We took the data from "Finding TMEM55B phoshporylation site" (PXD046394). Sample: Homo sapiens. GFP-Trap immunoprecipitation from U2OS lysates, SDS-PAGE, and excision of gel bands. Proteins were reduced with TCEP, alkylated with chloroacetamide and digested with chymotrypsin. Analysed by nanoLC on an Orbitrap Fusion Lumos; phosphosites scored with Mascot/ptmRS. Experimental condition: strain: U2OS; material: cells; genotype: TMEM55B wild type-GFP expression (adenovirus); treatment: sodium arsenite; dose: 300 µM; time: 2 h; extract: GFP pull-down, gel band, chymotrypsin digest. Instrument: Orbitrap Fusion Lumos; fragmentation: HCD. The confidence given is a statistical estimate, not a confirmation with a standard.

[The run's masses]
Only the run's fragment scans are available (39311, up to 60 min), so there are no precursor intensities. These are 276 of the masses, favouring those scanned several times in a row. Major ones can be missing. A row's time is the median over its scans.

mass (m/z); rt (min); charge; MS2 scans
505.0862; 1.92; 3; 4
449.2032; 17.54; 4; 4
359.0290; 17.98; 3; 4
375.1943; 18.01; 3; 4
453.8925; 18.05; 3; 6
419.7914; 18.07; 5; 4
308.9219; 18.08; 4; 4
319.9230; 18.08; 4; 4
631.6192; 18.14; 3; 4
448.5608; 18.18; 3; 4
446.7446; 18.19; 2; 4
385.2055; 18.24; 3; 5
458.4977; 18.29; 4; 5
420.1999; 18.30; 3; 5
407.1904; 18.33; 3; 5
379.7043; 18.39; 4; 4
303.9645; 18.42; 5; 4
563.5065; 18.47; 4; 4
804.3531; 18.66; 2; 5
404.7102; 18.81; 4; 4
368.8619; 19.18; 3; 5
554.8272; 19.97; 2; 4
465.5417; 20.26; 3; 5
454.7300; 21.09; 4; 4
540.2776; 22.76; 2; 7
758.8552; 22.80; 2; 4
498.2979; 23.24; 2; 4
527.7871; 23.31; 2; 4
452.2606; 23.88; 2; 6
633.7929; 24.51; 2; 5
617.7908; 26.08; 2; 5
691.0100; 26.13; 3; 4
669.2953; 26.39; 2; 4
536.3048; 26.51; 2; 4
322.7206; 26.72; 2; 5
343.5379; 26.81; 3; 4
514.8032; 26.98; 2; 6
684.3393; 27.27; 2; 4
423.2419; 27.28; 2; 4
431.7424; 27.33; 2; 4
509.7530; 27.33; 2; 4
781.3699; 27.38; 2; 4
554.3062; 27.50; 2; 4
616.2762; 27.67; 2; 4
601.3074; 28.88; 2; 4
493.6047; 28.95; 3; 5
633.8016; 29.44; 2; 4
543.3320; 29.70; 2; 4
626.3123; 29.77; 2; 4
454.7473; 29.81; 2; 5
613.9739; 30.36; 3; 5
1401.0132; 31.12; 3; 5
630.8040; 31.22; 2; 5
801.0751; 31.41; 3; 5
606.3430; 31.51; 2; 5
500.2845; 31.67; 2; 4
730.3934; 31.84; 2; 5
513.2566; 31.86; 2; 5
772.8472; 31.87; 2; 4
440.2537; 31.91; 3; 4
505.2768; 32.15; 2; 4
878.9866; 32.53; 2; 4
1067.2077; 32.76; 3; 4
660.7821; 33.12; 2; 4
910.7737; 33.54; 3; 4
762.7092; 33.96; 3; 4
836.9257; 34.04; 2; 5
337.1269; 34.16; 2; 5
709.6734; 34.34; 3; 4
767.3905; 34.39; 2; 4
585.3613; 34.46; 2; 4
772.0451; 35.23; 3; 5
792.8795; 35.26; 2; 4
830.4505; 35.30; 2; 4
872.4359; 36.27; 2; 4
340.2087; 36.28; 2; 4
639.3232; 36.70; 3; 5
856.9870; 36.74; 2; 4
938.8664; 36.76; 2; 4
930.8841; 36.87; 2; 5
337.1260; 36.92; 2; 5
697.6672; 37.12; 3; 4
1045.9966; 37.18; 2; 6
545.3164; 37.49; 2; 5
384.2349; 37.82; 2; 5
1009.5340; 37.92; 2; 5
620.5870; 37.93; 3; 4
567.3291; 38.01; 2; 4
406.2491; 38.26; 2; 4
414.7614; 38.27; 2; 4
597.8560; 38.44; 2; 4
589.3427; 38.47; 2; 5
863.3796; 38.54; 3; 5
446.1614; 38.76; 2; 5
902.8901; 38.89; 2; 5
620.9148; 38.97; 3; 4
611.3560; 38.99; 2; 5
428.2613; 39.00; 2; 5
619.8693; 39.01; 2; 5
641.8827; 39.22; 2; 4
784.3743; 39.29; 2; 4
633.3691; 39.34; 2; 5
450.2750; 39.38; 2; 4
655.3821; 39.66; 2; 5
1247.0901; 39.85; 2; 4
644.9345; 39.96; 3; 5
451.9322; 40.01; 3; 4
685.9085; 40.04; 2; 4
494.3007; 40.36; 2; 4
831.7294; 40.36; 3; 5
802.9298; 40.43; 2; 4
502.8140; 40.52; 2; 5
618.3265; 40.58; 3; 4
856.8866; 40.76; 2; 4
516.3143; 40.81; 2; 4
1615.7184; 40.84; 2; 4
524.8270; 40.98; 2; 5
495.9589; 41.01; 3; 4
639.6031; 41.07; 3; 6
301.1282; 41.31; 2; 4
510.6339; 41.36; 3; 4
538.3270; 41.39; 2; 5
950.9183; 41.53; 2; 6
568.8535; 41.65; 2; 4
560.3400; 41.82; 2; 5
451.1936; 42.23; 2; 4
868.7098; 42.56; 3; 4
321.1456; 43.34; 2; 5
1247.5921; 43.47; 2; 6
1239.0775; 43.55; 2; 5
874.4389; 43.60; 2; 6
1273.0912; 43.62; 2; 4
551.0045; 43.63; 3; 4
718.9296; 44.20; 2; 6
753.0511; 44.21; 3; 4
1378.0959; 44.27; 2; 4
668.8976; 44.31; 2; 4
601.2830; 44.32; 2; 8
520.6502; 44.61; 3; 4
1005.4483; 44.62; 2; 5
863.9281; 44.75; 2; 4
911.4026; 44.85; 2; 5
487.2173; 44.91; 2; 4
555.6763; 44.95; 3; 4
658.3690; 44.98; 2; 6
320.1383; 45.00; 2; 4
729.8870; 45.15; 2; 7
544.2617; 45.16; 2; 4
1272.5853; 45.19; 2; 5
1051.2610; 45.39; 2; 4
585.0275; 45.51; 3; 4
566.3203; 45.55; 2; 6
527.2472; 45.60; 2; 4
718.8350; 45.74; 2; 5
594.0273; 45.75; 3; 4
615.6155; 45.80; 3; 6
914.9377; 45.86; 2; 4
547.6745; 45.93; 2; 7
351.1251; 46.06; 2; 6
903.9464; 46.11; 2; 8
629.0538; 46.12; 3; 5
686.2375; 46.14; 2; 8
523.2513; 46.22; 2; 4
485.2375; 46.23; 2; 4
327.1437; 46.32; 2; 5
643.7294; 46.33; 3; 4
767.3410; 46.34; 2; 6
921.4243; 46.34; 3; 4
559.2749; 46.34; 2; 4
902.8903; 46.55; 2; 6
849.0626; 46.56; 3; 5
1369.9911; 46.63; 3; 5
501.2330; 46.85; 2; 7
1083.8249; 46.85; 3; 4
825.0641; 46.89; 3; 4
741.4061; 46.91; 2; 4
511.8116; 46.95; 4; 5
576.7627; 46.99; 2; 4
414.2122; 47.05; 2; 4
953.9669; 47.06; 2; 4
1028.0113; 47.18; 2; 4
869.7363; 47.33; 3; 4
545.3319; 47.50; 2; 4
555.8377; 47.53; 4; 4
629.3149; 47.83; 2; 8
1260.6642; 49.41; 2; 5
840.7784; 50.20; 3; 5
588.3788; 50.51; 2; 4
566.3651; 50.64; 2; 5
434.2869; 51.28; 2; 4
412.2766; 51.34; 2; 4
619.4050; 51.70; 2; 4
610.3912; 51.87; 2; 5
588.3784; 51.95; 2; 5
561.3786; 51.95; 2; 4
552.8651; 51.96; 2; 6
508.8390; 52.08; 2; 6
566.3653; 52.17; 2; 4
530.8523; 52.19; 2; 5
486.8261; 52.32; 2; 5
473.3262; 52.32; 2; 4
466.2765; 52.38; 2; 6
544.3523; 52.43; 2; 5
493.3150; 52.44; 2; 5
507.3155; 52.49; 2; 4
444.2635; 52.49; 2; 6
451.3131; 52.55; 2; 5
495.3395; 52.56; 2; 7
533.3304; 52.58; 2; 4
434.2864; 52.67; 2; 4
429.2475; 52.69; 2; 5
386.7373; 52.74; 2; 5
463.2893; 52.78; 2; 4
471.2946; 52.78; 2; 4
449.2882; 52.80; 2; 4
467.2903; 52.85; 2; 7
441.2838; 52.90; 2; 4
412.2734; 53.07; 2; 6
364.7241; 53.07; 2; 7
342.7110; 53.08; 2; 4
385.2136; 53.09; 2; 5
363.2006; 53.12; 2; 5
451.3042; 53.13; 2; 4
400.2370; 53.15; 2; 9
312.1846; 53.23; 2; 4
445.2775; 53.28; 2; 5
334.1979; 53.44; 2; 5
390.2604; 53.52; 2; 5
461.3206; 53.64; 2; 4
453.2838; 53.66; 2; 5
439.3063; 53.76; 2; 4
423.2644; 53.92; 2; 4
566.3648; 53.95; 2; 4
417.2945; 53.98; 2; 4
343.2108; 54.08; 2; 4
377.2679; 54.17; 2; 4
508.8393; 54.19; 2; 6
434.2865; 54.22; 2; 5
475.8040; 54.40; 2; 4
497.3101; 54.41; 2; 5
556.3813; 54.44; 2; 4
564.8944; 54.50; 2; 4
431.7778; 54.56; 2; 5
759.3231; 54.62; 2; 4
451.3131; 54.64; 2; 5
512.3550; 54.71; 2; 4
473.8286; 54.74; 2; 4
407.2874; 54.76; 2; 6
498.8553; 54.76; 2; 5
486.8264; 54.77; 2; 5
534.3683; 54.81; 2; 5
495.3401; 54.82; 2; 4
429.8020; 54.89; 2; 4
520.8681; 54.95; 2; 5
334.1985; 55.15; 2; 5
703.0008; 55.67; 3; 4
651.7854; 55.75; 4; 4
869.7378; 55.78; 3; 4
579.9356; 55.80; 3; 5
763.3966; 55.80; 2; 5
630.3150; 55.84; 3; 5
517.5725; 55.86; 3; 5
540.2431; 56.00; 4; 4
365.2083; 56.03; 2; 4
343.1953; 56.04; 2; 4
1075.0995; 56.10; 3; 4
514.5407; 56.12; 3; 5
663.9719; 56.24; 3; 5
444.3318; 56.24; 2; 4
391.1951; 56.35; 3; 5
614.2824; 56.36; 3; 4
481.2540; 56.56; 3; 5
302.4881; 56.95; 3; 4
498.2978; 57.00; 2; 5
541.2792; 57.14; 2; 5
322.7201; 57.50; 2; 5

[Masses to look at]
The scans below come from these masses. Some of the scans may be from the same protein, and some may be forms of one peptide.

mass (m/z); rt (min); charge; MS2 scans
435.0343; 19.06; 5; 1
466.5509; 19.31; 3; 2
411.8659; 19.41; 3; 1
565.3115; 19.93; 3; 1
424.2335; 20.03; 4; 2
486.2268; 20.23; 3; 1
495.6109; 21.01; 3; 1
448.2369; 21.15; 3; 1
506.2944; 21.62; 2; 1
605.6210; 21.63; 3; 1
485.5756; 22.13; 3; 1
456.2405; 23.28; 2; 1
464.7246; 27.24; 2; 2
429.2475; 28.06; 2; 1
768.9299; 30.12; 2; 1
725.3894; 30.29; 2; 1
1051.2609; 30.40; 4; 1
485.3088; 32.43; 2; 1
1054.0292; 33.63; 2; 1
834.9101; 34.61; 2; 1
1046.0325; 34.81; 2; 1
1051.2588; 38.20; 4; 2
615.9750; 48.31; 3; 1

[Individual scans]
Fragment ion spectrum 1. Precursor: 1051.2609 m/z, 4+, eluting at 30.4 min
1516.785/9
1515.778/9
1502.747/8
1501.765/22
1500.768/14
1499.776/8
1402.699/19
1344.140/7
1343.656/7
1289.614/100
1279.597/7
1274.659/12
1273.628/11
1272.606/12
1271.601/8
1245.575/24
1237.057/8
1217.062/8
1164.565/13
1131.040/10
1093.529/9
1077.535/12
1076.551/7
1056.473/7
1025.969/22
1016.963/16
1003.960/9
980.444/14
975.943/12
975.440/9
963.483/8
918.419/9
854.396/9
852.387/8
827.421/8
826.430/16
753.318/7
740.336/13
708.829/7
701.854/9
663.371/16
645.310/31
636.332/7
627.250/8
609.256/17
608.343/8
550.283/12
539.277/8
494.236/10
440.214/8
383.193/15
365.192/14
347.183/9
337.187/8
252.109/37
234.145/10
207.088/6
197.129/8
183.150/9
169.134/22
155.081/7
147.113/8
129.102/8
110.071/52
Match: not identified

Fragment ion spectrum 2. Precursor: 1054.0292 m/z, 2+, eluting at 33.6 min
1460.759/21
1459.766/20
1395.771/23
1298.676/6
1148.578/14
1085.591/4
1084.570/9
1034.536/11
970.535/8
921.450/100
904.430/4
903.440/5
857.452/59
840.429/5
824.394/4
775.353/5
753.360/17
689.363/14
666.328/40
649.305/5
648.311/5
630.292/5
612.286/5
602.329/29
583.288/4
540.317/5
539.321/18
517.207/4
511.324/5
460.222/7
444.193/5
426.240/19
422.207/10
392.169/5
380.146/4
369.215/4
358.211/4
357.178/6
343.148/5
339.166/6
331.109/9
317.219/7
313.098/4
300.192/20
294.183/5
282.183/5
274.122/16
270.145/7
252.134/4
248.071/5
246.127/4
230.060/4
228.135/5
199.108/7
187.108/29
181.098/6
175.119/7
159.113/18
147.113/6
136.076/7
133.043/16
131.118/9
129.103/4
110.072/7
Match: SVLC(+57.02)STPTINIPASPFM(+15.99)QK (confidence 0.99)
Peak identities:
147.11: y1
422.21: y3
666.33: y5
753.36: y6
824.39: y7
921.45: y8
1034.54: y9
1148.58: y10
1459.77: y13
187.11: b2
300.19: b3
460.22: b4
129.10: y1-H2O
358.21: y3-CH4SO
602.33: y5-CH4SO
649.31: y5-NH3
689.36: y6-CH4SO
857.45: y8-CH4SO
903.44: y8-H2O
970.54: y9-CH4SO
1395.77: y13-CH4SO
282.18: b3-H2O
630.29: b6-H2O
159.11: a2
181.10: TP-H2O internal
199.11: TP internal
228.14: IN internal
230.06: C(+57.02)S-H2O internal
246.13: LC(+57.02)-CO internal
248.07: C(+57.02)S internal
274.12: LC(+57.02) internal
369.22: IPAS internal
539.32: PTINI internal
133.04: immonium C(cam)
1460.76: y13 isotope

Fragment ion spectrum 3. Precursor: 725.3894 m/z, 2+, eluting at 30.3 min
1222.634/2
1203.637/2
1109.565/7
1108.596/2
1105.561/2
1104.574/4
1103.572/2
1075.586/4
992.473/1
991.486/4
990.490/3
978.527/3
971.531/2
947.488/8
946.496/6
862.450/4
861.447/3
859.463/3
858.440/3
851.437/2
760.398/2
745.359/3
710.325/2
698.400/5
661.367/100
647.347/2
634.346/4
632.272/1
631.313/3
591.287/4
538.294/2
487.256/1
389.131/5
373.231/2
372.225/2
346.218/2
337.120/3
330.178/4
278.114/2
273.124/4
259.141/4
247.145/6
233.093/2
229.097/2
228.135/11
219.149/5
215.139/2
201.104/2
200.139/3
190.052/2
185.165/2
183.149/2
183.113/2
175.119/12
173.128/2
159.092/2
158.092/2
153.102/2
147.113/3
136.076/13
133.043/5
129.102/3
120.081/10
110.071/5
Match: INIYSNSLEAVAR (confidence 0.99)
Peak identities:
175.12: y1
859.46: y8
946.50: y9
1109.57: y10
1222.63: y11
228.14: b2
1105.56: b10
158.09: y1-NH3
487.26: b4-NH3
200.14: a2
136.08: immonium Y
Looks chimeric with: FVVLETGGEAGITR, 2+, precursor 724.89. Ions: b2 247.15, y8 760.40, y9 861.45, y10 990.49, y11 1103.57

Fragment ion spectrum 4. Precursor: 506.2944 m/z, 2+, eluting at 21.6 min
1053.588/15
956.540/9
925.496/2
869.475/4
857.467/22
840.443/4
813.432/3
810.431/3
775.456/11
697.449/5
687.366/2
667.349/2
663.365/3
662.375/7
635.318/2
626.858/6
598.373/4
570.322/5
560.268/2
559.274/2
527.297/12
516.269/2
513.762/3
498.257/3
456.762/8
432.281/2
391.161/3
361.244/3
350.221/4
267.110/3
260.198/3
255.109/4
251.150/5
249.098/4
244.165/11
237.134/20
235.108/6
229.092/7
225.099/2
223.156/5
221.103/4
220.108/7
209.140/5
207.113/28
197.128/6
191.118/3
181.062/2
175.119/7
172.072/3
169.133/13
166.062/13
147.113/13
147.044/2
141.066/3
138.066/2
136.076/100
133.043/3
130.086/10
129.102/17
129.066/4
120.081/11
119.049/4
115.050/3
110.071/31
Match: VHITEATLK (confidence 0.99)
Peak identities:
147.11: y1
260.20: y2
361.24: y3
432.28: y4
662.38: y6
775.46: y7
456.76: y8 2+
237.13: b2
350.22: b3
129.10: y1-H2O
130.09: y1-NH3
209.14: a2
110.07: immonium H

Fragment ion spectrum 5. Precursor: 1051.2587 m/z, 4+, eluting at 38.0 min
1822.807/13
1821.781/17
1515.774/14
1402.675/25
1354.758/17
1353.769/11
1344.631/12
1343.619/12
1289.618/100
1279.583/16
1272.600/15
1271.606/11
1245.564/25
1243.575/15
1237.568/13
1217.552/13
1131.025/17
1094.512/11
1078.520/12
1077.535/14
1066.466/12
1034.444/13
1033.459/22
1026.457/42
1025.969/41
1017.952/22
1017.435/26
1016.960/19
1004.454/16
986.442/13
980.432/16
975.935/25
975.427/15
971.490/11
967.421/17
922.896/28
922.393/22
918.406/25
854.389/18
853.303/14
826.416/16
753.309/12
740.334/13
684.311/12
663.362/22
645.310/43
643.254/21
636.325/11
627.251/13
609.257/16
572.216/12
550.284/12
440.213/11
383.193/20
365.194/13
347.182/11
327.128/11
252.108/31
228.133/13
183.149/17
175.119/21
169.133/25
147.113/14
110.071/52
Match: no peptide assigned

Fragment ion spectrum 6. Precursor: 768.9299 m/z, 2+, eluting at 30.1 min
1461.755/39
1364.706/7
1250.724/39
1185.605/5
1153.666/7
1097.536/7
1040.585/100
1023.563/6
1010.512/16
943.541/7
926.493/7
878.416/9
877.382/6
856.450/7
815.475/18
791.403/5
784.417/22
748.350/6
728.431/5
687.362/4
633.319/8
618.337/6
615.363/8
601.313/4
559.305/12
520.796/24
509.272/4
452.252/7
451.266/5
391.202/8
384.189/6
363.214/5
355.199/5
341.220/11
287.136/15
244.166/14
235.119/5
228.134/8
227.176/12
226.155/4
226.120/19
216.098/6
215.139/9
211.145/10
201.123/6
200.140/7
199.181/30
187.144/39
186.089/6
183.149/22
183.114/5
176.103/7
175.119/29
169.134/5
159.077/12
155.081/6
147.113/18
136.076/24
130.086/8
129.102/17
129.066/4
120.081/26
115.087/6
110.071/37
Match: TGQPLPQSIQQALR (confidence 0.99)
Peak identities:
175.12: y1
615.36: y5
815.48: y7
943.54: y8
1040.59: y9
520.80: y9 2+
1153.67: y10
1250.72: y11
159.08: b2
287.14: b3
384.19: b4
1023.56: y9-NH3
791.40: b8-H2O
Looks chimeric with: IINLGPVHPGPLSPEPQPMGVR, 3+, precursor 769.09. Ions: b2 227.18, b3 341.22, y5 559.31, y6 687.36, y7 784.42, y9 1010.51, y10 1097.54, y13 1364.71, y14 1461.76

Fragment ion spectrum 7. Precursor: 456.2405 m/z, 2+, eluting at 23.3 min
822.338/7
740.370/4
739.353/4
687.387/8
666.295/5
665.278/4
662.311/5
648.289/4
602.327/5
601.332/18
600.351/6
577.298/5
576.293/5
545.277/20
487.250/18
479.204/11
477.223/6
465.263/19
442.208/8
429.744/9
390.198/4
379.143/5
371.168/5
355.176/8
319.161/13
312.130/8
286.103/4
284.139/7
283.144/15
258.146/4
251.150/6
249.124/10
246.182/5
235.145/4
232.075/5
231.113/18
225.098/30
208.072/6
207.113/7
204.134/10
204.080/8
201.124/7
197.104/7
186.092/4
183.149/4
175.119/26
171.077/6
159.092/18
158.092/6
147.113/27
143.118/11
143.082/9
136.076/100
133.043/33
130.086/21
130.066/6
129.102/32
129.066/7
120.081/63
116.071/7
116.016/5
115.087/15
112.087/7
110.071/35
Match: SHSPWAVK (confidence 0.90)
Peak identities:
147.11: y1
246.18: y2
600.35: y5
687.39: y6
225.10: b2
312.13: b3
666.30: b6
129.10: y1-H2O
130.09: y1-NH3
648.29: b6-H2O
197.10: a2
284.14: a3
355.18: PWA internal
442.21: SPWA internal
110.07: immonium H
159.09: immonium W

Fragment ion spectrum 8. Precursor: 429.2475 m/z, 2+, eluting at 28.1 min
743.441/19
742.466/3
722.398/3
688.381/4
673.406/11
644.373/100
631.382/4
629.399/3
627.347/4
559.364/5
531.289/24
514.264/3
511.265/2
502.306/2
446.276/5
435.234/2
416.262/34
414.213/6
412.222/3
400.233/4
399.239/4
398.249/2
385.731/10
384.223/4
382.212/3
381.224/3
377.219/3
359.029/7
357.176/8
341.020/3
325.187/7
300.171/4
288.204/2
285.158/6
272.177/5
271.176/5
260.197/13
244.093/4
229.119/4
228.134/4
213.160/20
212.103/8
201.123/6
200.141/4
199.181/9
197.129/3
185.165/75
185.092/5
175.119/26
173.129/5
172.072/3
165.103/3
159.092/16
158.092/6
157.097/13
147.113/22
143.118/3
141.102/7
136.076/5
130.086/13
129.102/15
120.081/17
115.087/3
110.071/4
Match: SPNLWLK (confidence 0.99)
Peak identities:
147.11: y1
260.20: y2
446.28: y3
559.36: y4
673.41: y5
385.73: y6 2+
185.09: b2
412.22: b4
129.10: y1-H2O
130.09: y1-NH3
377.22: y6-NH3 2+
157.10: a2
384.22: a4
159.09: immonium W

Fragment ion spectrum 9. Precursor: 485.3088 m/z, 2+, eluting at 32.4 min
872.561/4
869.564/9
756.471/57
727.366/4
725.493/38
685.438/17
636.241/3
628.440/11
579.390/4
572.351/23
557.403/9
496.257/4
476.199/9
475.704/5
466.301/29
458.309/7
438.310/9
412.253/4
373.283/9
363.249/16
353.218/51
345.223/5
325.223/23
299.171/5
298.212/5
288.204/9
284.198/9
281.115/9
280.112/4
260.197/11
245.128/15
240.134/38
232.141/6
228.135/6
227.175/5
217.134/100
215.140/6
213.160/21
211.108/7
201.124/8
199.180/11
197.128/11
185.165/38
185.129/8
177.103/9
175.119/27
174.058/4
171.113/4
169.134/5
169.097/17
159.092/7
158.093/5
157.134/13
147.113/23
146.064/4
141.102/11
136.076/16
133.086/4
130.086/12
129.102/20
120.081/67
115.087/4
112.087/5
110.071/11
Match: PFPAAIILK (confidence 0.99)
Peak identities:
147.11: y1
260.20: y2
373.28: y3
557.40: y5
628.44: y6
725.49: y7
363.25: y7 2+
872.56: y8
245.13: b2
129.10: y1-H2O
130.09: y1-NH3
217.13: a2
240.13: PAA internal
298.21: AII internal
353.22: PAAI internal
466.30: PAAII internal
579.39: PAAIIL internal
120.08: immonium F

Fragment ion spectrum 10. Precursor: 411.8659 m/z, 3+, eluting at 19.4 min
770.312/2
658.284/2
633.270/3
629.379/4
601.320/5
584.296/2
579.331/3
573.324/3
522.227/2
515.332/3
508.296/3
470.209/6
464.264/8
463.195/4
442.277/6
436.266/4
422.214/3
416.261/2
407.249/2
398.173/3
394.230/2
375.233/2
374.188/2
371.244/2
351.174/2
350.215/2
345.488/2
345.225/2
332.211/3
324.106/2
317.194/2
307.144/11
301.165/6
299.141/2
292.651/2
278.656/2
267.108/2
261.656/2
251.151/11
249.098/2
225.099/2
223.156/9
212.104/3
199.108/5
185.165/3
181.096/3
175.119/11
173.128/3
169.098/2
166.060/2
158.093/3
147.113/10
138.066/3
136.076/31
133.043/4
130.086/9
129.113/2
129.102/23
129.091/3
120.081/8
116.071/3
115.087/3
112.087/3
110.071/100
Match: HLVNHYYC(+57.02)K (confidence 0.99)
Peak identities:
147.11: y1
307.14: y2
470.21: y3
633.27: y4
251.15: b2
350.22: b3
464.26: b4
601.32: b5
301.17: b5 2+
129.10: y1-H2O
130.09: y1-NH3
332.21: b3-H2O
584.30: b5-NH3
292.65: b5-NH3 2+
374.19: b6-NH3 2+
223.16: a2
436.27: a4
573.32: a5
110.07: immonium H
133.04: immonium C(cam)
136.08: immonium Y
Looks chimeric with: RLTHPNVVAAR, 3+, precursor 411.91. Ions: y1 175.12, y3 317.19, b3 371.24, y4 416.26, y5 515.33, y6 629.38

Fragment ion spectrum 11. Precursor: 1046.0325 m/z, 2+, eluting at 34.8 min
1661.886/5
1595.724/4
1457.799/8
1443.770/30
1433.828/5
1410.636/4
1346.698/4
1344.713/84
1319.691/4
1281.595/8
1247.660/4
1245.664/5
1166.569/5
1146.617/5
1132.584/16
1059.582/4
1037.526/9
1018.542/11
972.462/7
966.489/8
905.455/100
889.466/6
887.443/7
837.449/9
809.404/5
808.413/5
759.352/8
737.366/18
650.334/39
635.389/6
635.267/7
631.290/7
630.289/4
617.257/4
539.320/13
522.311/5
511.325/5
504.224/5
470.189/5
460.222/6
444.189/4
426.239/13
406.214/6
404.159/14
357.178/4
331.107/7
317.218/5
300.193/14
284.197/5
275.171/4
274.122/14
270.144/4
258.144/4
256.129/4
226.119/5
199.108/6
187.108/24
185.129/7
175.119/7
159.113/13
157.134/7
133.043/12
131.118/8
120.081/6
Relative to scan 2, the neutral mass is about 15.99 Da lighter. The peaks in common include scan 2's b2, b3 and b4. Moved by the same mass: scan 2's y3 to 406.21, y5 to 650.33, y6 to 737.37, y7 to 808.41, y8 to 905.46.
Match: SVLC(+57.02)STPTINIPASPFMQK (confidence 0.99)
Peak identities:
275.17: y2
406.21: y3
650.33: y5
737.37: y6
808.41: y7
905.46: y8
1018.54: y9
1132.58: y10
1245.66: y11
1443.77: y13
187.11: b2
300.19: b3
460.22: b4
258.14: y2-NH3
887.44: y8-H2O
630.29: b6-H2O
159.11: a2
1037.53: precursor-NH3 2+
199.11: TP internal
256.13: PAS internal
274.12: LC(+57.02) internal
539.32: PTINI internal
631.29: PASPFM internal
120.08: immonium F
133.04: immonium C(cam)
Looks chimeric with: ALVLDC(+57.02)HYPEDEVGQEDEAESDIFSIR, 3+, precursor 1046.14. Ions: y1 175.12, b2 185.13, b3 284.20, y5 635.39, y7 837.45, y8 966.49, b8 972.46, y10 1166.57, y11 1281.60, y12 1410.64, y14 1595.72

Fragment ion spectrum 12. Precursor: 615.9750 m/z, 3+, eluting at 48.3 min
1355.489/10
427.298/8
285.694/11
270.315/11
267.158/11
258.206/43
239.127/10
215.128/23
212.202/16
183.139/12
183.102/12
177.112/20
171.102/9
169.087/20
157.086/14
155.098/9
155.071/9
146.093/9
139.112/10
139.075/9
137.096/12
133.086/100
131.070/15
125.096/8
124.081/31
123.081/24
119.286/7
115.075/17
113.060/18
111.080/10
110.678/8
Match: unidentified

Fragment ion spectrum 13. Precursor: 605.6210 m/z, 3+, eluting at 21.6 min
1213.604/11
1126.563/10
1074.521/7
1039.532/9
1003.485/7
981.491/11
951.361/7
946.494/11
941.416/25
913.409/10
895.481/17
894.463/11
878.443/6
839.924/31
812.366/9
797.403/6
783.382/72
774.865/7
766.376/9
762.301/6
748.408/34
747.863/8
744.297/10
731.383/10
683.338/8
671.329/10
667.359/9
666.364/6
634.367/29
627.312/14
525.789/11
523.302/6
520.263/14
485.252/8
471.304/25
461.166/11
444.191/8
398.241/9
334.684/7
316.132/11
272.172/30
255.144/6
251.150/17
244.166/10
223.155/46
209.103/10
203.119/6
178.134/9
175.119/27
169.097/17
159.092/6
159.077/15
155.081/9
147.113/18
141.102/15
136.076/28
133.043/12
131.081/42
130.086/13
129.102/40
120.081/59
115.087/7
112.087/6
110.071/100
Match: SAPAM(+15.99)QSSGSFNYARPK (confidence 0.99)
Peak identities:
147.11: y1
244.17: y2
471.30: y4
634.37: y5
748.41: y6
895.48: y7
1039.53: y9
520.26: y9 2+
1126.56: y10
1213.60: y11
671.33: y12 2+
159.08: b2
129.10: y1-H2O
130.09: y1-NH3
731.38: y6-NH3
878.44: y7-NH3
131.08: a2
316.13: PAM(+15.99) internal
444.19: PAM(+15.99)Q internal
112.09: immonium R-NH3
120.08: immonium F
136.08: immonium Y

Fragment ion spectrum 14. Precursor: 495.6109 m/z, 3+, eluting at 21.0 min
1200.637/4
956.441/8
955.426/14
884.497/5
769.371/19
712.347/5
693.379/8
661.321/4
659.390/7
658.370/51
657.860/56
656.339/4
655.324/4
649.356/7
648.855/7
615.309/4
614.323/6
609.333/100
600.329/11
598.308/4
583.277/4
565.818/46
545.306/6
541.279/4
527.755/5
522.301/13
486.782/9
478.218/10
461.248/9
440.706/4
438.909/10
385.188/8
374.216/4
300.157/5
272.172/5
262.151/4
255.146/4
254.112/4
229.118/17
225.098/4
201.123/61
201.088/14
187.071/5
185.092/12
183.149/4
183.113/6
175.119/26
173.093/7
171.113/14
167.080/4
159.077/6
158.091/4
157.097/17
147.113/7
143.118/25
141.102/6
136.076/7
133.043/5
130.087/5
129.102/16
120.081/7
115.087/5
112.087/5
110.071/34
Match: VAPSSAASRPVLSSR (confidence 0.99)
Peak identities:
175.12: y1
262.15: y2
486.78: y9 2+
522.30: y10 2+
565.82: y11 2+
609.33: y12 2+
657.86: y13 2+
438.91: y13 3+
693.38: y14 2+
171.11: b2
158.09: y1-NH3
884.50: y8-NH3
1200.64: y12-NH3
600.33: y12-H2O 2+
648.86: y13-H2O 2+
143.12: a2
157.10: PS-CO internal
159.08: SA internal
167.08: PS-H2O internal
183.11: LS-H2O internal
185.09: PS internal
201.12: LS internal
112.09: immonium R-NH3
649.36: y13-H2O 2+ isotope
Looks chimeric with: DLAEVGEGGGHSQAR, 3+, precursor 494.90. Ions: b2 229.12, b3 300.16, y3 374.22, y4 461.25, y5 598.31, y6 655.32, y7 712.35, y8 769.37

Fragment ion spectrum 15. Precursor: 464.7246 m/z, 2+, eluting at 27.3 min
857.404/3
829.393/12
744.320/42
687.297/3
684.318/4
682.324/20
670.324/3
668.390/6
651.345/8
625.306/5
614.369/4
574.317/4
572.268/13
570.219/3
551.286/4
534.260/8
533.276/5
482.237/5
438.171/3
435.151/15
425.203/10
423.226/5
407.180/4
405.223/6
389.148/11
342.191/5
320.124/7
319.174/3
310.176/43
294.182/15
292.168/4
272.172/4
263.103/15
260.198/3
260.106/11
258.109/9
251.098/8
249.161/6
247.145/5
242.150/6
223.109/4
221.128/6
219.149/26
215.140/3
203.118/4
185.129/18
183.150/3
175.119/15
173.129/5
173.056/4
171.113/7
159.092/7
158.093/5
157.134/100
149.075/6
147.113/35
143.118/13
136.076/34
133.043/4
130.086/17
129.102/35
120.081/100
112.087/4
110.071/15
Match: ALGDFDYK (confidence 0.99)
Peak identities:
147.11: y1
310.18: y2
425.20: y3
572.27: y4
687.30: y5
744.32: y6
857.40: y7
185.13: b2
242.15: b3
129.10: y1-H2O
130.09: y1-NH3
157.13: a2
143.12: LG-CO internal
171.11: LG internal
173.06: GD internal
263.10: DF internal
320.12: GDF internal
435.15: GDFD internal
120.08: immonium F
136.08: immonium Y

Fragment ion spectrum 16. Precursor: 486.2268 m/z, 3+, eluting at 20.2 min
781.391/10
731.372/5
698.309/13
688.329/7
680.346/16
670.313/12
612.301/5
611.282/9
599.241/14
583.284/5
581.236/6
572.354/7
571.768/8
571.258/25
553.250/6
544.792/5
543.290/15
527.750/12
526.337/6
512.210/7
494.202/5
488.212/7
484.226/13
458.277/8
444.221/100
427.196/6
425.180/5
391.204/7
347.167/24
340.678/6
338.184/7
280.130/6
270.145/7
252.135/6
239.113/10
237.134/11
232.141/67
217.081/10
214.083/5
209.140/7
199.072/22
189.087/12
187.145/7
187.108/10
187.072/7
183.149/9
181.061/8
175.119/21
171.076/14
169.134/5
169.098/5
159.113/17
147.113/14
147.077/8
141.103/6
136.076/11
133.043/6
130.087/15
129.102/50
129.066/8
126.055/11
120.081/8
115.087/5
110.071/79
Match: ESVSSGETHVPN(+0.98)GR (confidence 0.99)
Peak identities:
175.12: y1
232.14: y2
347.17: y3
444.22: y4
543.29: y5
680.35: y6
340.68: y6 2+
781.39: y7
391.20: y7 2+
484.23: y9 2+
527.75: y10 2+
571.26: y11 2+
217.08: b2
427.20: y4-NH3
199.07: b2-H2O
189.09: a2
159.11: SV-CO internal
169.10: SV-H2O internal
187.07: GE internal
187.11: SV internal
209.14: HV-CO internal
237.13: HV internal
239.11: TH internal
338.18: THV internal
425.18: GETH internal
110.07: immonium H

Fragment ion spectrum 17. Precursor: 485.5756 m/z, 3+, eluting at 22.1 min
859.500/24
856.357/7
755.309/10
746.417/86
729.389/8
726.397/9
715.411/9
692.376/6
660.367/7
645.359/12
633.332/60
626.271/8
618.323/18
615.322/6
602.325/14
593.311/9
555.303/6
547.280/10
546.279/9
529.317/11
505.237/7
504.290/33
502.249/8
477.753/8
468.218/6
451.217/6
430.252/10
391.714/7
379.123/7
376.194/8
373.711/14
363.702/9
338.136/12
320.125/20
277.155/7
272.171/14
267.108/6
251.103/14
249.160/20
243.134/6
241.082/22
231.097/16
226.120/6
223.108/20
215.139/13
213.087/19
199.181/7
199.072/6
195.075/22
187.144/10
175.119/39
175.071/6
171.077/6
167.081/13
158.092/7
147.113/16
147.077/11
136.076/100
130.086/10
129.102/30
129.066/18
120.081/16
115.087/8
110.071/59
Match: EESSYILESNRK (confidence 0.99)
Peak identities:
147.11: y1
504.29: y4
633.33: y5
746.42: y6
373.71: y6 2+
859.50: y7
430.25: y7 2+
555.30: y9 2+
129.10: y1-H2O
130.09: y1-NH3
615.32: y5-H2O
729.39: y6-NH3
241.08: b2-H2O
231.10: a2
320.13: SSY-H2O internal
338.14: SSY internal
451.22: SSYI internal
136.08: immonium Y

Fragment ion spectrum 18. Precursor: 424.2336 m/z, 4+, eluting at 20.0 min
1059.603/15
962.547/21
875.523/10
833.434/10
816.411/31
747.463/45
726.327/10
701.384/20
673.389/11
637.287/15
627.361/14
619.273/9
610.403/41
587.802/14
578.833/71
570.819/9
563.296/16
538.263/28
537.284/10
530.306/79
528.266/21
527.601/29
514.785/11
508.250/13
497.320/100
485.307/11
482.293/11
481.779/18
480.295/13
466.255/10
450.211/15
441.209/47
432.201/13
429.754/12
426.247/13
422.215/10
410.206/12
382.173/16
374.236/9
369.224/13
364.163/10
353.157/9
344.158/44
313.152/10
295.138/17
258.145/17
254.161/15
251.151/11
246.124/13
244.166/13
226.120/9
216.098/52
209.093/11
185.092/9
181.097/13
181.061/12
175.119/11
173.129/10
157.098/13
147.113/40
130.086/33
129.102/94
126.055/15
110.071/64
Match: SQQPPPPSQHLPRPK (confidence 0.99)
Peak identities:
147.11: y1
244.17: y2
497.32: y4
610.40: y5
747.46: y6
374.24: y6 2+
875.52: y7
962.55: y8
481.78: y8 2+
1059.60: y9
530.31: y9 2+
578.83: y10 2+
627.36: y11 2+
216.10: b2
344.16: b3
441.21: b4
538.26: b5
129.10: y1-H2O
130.09: y1-NH3
480.30: y4-NH3
429.75: y7-NH3 2+
157.10: PS-CO internal
185.09: PS internal
226.12: QP internal
251.15: HL internal
254.16: PR internal
295.14: PSQ-H2O internal
313.15: PSQ internal
353.16: SQH internal
410.21: PPSQ internal
450.21: PSQH internal
563.30: PSQHL internal
110.07: immonium H

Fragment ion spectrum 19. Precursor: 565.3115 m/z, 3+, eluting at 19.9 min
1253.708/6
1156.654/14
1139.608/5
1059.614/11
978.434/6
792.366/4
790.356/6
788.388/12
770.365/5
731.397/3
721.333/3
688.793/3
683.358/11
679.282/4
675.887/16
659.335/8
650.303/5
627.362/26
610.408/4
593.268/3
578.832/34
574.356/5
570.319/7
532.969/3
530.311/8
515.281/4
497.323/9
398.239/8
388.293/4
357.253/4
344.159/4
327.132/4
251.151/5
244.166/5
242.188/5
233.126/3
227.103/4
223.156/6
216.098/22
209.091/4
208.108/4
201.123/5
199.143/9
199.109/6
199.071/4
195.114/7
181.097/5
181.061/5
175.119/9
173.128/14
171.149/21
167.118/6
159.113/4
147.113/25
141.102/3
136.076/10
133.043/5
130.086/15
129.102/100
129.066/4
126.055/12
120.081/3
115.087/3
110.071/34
Same neutral mass as scan 18, in a different charge state and at about the same time. Shared peaks include scan 18's y1, y2, y4, y5, y9, y9 2+, y10 2+ and y11 2+.
Match: SQQPPPPSQHLPRPK (confidence 0.99)
Peak identities:
147.11: y1
244.17: y2
497.32: y4
610.41: y5
1059.61: y9
530.31: y9 2+
1156.65: y10
578.83: y10 2+
1253.71: y11
627.36: y11 2+
675.89: y12 2+
216.10: b2
344.16: b3
129.10: y1-H2O
130.09: y1-NH3
570.32: y10-NH3 2+
731.40: y13-NH3 2+
199.07: b2-NH3
327.13: b3-NH3
167.12: PP-CO internal
195.11: PP internal
223.16: HL-CO internal
251.15: HL internal
110.07: immonium H
Looks chimeric with: AHSPAEGASVESSSPGPK, 3+, precursor 565.60. Ions: y4 398.24, b6 593.27, y7 659.34, b8 721.33

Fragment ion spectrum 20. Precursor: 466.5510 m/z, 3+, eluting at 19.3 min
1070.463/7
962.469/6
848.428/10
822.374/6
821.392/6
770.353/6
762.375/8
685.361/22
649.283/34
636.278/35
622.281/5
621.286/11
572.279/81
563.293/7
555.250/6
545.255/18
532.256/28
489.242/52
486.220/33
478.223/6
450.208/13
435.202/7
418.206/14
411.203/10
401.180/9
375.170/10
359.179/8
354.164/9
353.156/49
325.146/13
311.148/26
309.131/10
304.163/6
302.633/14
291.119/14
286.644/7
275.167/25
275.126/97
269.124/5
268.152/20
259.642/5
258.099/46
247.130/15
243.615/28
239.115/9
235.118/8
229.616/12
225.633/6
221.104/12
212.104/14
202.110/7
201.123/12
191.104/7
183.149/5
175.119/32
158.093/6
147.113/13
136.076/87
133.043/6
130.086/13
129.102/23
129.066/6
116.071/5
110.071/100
Match: HHPNYLM(+15.99)ANER (confidence 0.99)
Peak identities:
175.12: y1
304.16: y2
418.21: y3
489.24: y4
636.28: y5
275.13: b2
486.22: b4
243.62: b4 2+
649.28: b5
325.15: b5 2+
762.38: b6
158.09: y1-NH3
401.18: y3-NH3
572.28: y5-CH4SO
685.36: y6-CH4SO
848.43: y7-CH4SO
962.47: y8-CH4SO
622.28: y10-NH3 2+
354.16: b3-H2O
247.13: a2
621.29: a5
212.10: PN internal
235.12: HP internal
375.17: PNY internal
110.07: immonium H
136.08: immonium Y

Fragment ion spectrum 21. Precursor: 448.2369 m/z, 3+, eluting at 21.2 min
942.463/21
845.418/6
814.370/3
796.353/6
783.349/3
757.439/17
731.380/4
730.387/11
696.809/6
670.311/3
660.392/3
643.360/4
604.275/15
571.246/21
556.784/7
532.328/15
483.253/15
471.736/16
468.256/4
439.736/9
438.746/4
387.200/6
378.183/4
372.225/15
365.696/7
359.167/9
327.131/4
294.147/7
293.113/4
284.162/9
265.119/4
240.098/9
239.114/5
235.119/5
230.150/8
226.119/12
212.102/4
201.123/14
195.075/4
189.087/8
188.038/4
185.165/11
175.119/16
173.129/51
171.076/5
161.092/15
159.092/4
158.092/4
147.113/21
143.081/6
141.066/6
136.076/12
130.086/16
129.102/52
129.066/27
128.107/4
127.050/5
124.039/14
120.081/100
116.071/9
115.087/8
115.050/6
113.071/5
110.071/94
Match: TSLVPDSRDPQK (confidence 0.99)
Peak identities:
147.11: y1
372.23: y3
643.36: y5
730.39: y6
365.70: y6 2+
845.42: y7
942.46: y8
471.74: y8 2+
189.09: b2
129.10: y1-H2O
130.09: y1-NH3
171.08: b2-H2O
284.16: b3-H2O
161.09: a2

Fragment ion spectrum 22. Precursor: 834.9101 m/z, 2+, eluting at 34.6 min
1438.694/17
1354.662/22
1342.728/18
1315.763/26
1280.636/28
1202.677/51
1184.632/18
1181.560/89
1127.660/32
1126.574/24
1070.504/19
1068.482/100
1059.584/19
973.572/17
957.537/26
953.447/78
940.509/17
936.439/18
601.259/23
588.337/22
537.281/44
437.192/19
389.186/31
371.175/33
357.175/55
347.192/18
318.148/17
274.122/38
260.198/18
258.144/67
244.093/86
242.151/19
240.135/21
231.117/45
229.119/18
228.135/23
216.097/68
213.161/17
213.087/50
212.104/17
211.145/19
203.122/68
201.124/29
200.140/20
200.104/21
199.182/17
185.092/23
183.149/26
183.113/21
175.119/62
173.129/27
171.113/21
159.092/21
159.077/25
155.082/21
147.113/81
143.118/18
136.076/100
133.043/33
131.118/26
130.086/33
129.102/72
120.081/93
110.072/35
Match: MVSAVLN(+0.98)GMLDQSFR (confidence 0.99)
Peak identities:
175.12: y1
537.28: y4
953.45: y8
1068.48: y9
1181.56: y10
1280.64: y11
1438.69: y13
231.12: b2
318.15: b3
389.19: b4
936.44: y8-NH3
371.18: b4-H2O
203.12: a2
240.14: VSA-H2O internal
258.14: VSA internal
357.18: LDQ internal
120.08: immonium F

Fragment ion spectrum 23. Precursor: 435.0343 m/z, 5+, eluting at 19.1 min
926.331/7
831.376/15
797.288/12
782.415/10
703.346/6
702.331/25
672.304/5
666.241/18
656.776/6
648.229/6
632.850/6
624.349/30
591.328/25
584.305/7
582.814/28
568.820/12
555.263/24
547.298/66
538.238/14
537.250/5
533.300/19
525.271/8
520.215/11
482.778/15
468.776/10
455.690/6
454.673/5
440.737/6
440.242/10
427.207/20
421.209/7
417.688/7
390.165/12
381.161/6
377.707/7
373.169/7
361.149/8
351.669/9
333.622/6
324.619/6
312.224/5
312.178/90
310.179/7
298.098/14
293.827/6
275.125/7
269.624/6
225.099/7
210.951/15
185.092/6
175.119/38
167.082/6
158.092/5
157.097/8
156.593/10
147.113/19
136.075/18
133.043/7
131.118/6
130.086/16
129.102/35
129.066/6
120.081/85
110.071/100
Match: RGQQQRPLEAQPSAPGHSVK (confidence 0.90)
Peak identities:
147.11: y1
624.35: y6
782.42: y8
440.24: y9 2+
293.83: y9 3+
377.71: b6 2+
482.78: b8 2+
547.30: b9 2+
582.81: b10 2+
129.10: y1-H2O
130.09: y1-NH3
110.07: immonium H
Looks chimeric with: IC(+57.02)HHSSGMEFQDHR, 4+, precursor 435.94. Ions: y1 175.12, y2 312.18, y3 427.21, y4 555.26, y5 702.33, y6 831.38

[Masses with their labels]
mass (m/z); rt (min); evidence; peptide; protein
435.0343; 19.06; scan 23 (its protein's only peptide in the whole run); RGQQQRPLEAQPSAPGHSVK; MRTFB (rests on one peptide)
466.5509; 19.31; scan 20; HHPNYLM(+15.99)ANER; a variant or close relative of RUFY3
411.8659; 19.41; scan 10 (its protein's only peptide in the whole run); HLVNHYYC(+57.02)K; KCTD7 (rests on one peptide)
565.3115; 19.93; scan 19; SQQPPPPSQHLPRPK; ADCY7
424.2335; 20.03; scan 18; SQQPPPPSQHLPRPK; ADCY7
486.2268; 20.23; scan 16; ESVSSGETHVPN(+0.98)GR; ADCY7
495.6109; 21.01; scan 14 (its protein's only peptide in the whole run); VAPSSAASRPVLSSR; AP4M1 (rests on one peptide)
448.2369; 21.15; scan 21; TSLVPDSRDPQK; AGFG2
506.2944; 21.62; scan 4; VHITEATLK; ADCY7
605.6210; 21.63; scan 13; SAPAM(+15.99)QSSGSFNYARPK; PALLD
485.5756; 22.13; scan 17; EESSYILESNRK; RUFY3
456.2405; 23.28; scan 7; SHSPWAVK; PBK
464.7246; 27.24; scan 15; ALGDFDYK; PPM1A
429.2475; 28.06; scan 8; SPNLWLK; PRKDC
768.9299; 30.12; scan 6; TGQPLPQSIQQALR; STARD13
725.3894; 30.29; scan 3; INIYSNSLEAVAR; ATP11C
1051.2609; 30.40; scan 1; not assigned; -
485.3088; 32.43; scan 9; PFPAAIILK; PBK
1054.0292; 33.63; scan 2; SVLC(+57.02)STPTINIPASPFM(+15.99)QK; PBK
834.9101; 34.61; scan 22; MVSAVLN(+0.98)GMLDQSFR; PRKDC
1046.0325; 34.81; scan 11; SVLC(+57.02)STPTINIPASPFMQK; PBK
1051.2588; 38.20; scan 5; not assigned; -
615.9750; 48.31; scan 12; not assigned; -

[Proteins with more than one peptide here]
- Scans 2, 7, 9 and 11: 3 peptides of Lymphokine-activated killer T-cell-originated protein kinase (PBK, Q96KB5). These scans cover residues 19-37, 57-64 and 137-145 of its 322 residues.
- Scans 4, 16, 18 and 19: 3 peptides of Adenylate cyclase type 7 (ADCY7, P51828). These scans cover residues 414-422, 457-471 and 504-517 of its 1080 residues.
- Scans 8 and 22: 2 peptides of DNA-dependent protein kinase catalytic subunit (PRKDC, P78527). These scans cover residues 1203-1209 and 1592-1606 of its 4128 residues.
- Scans 17 and 20: 2 peptides of Protein RUFY3 (RUFY3, Q7L099) or of its close relatives.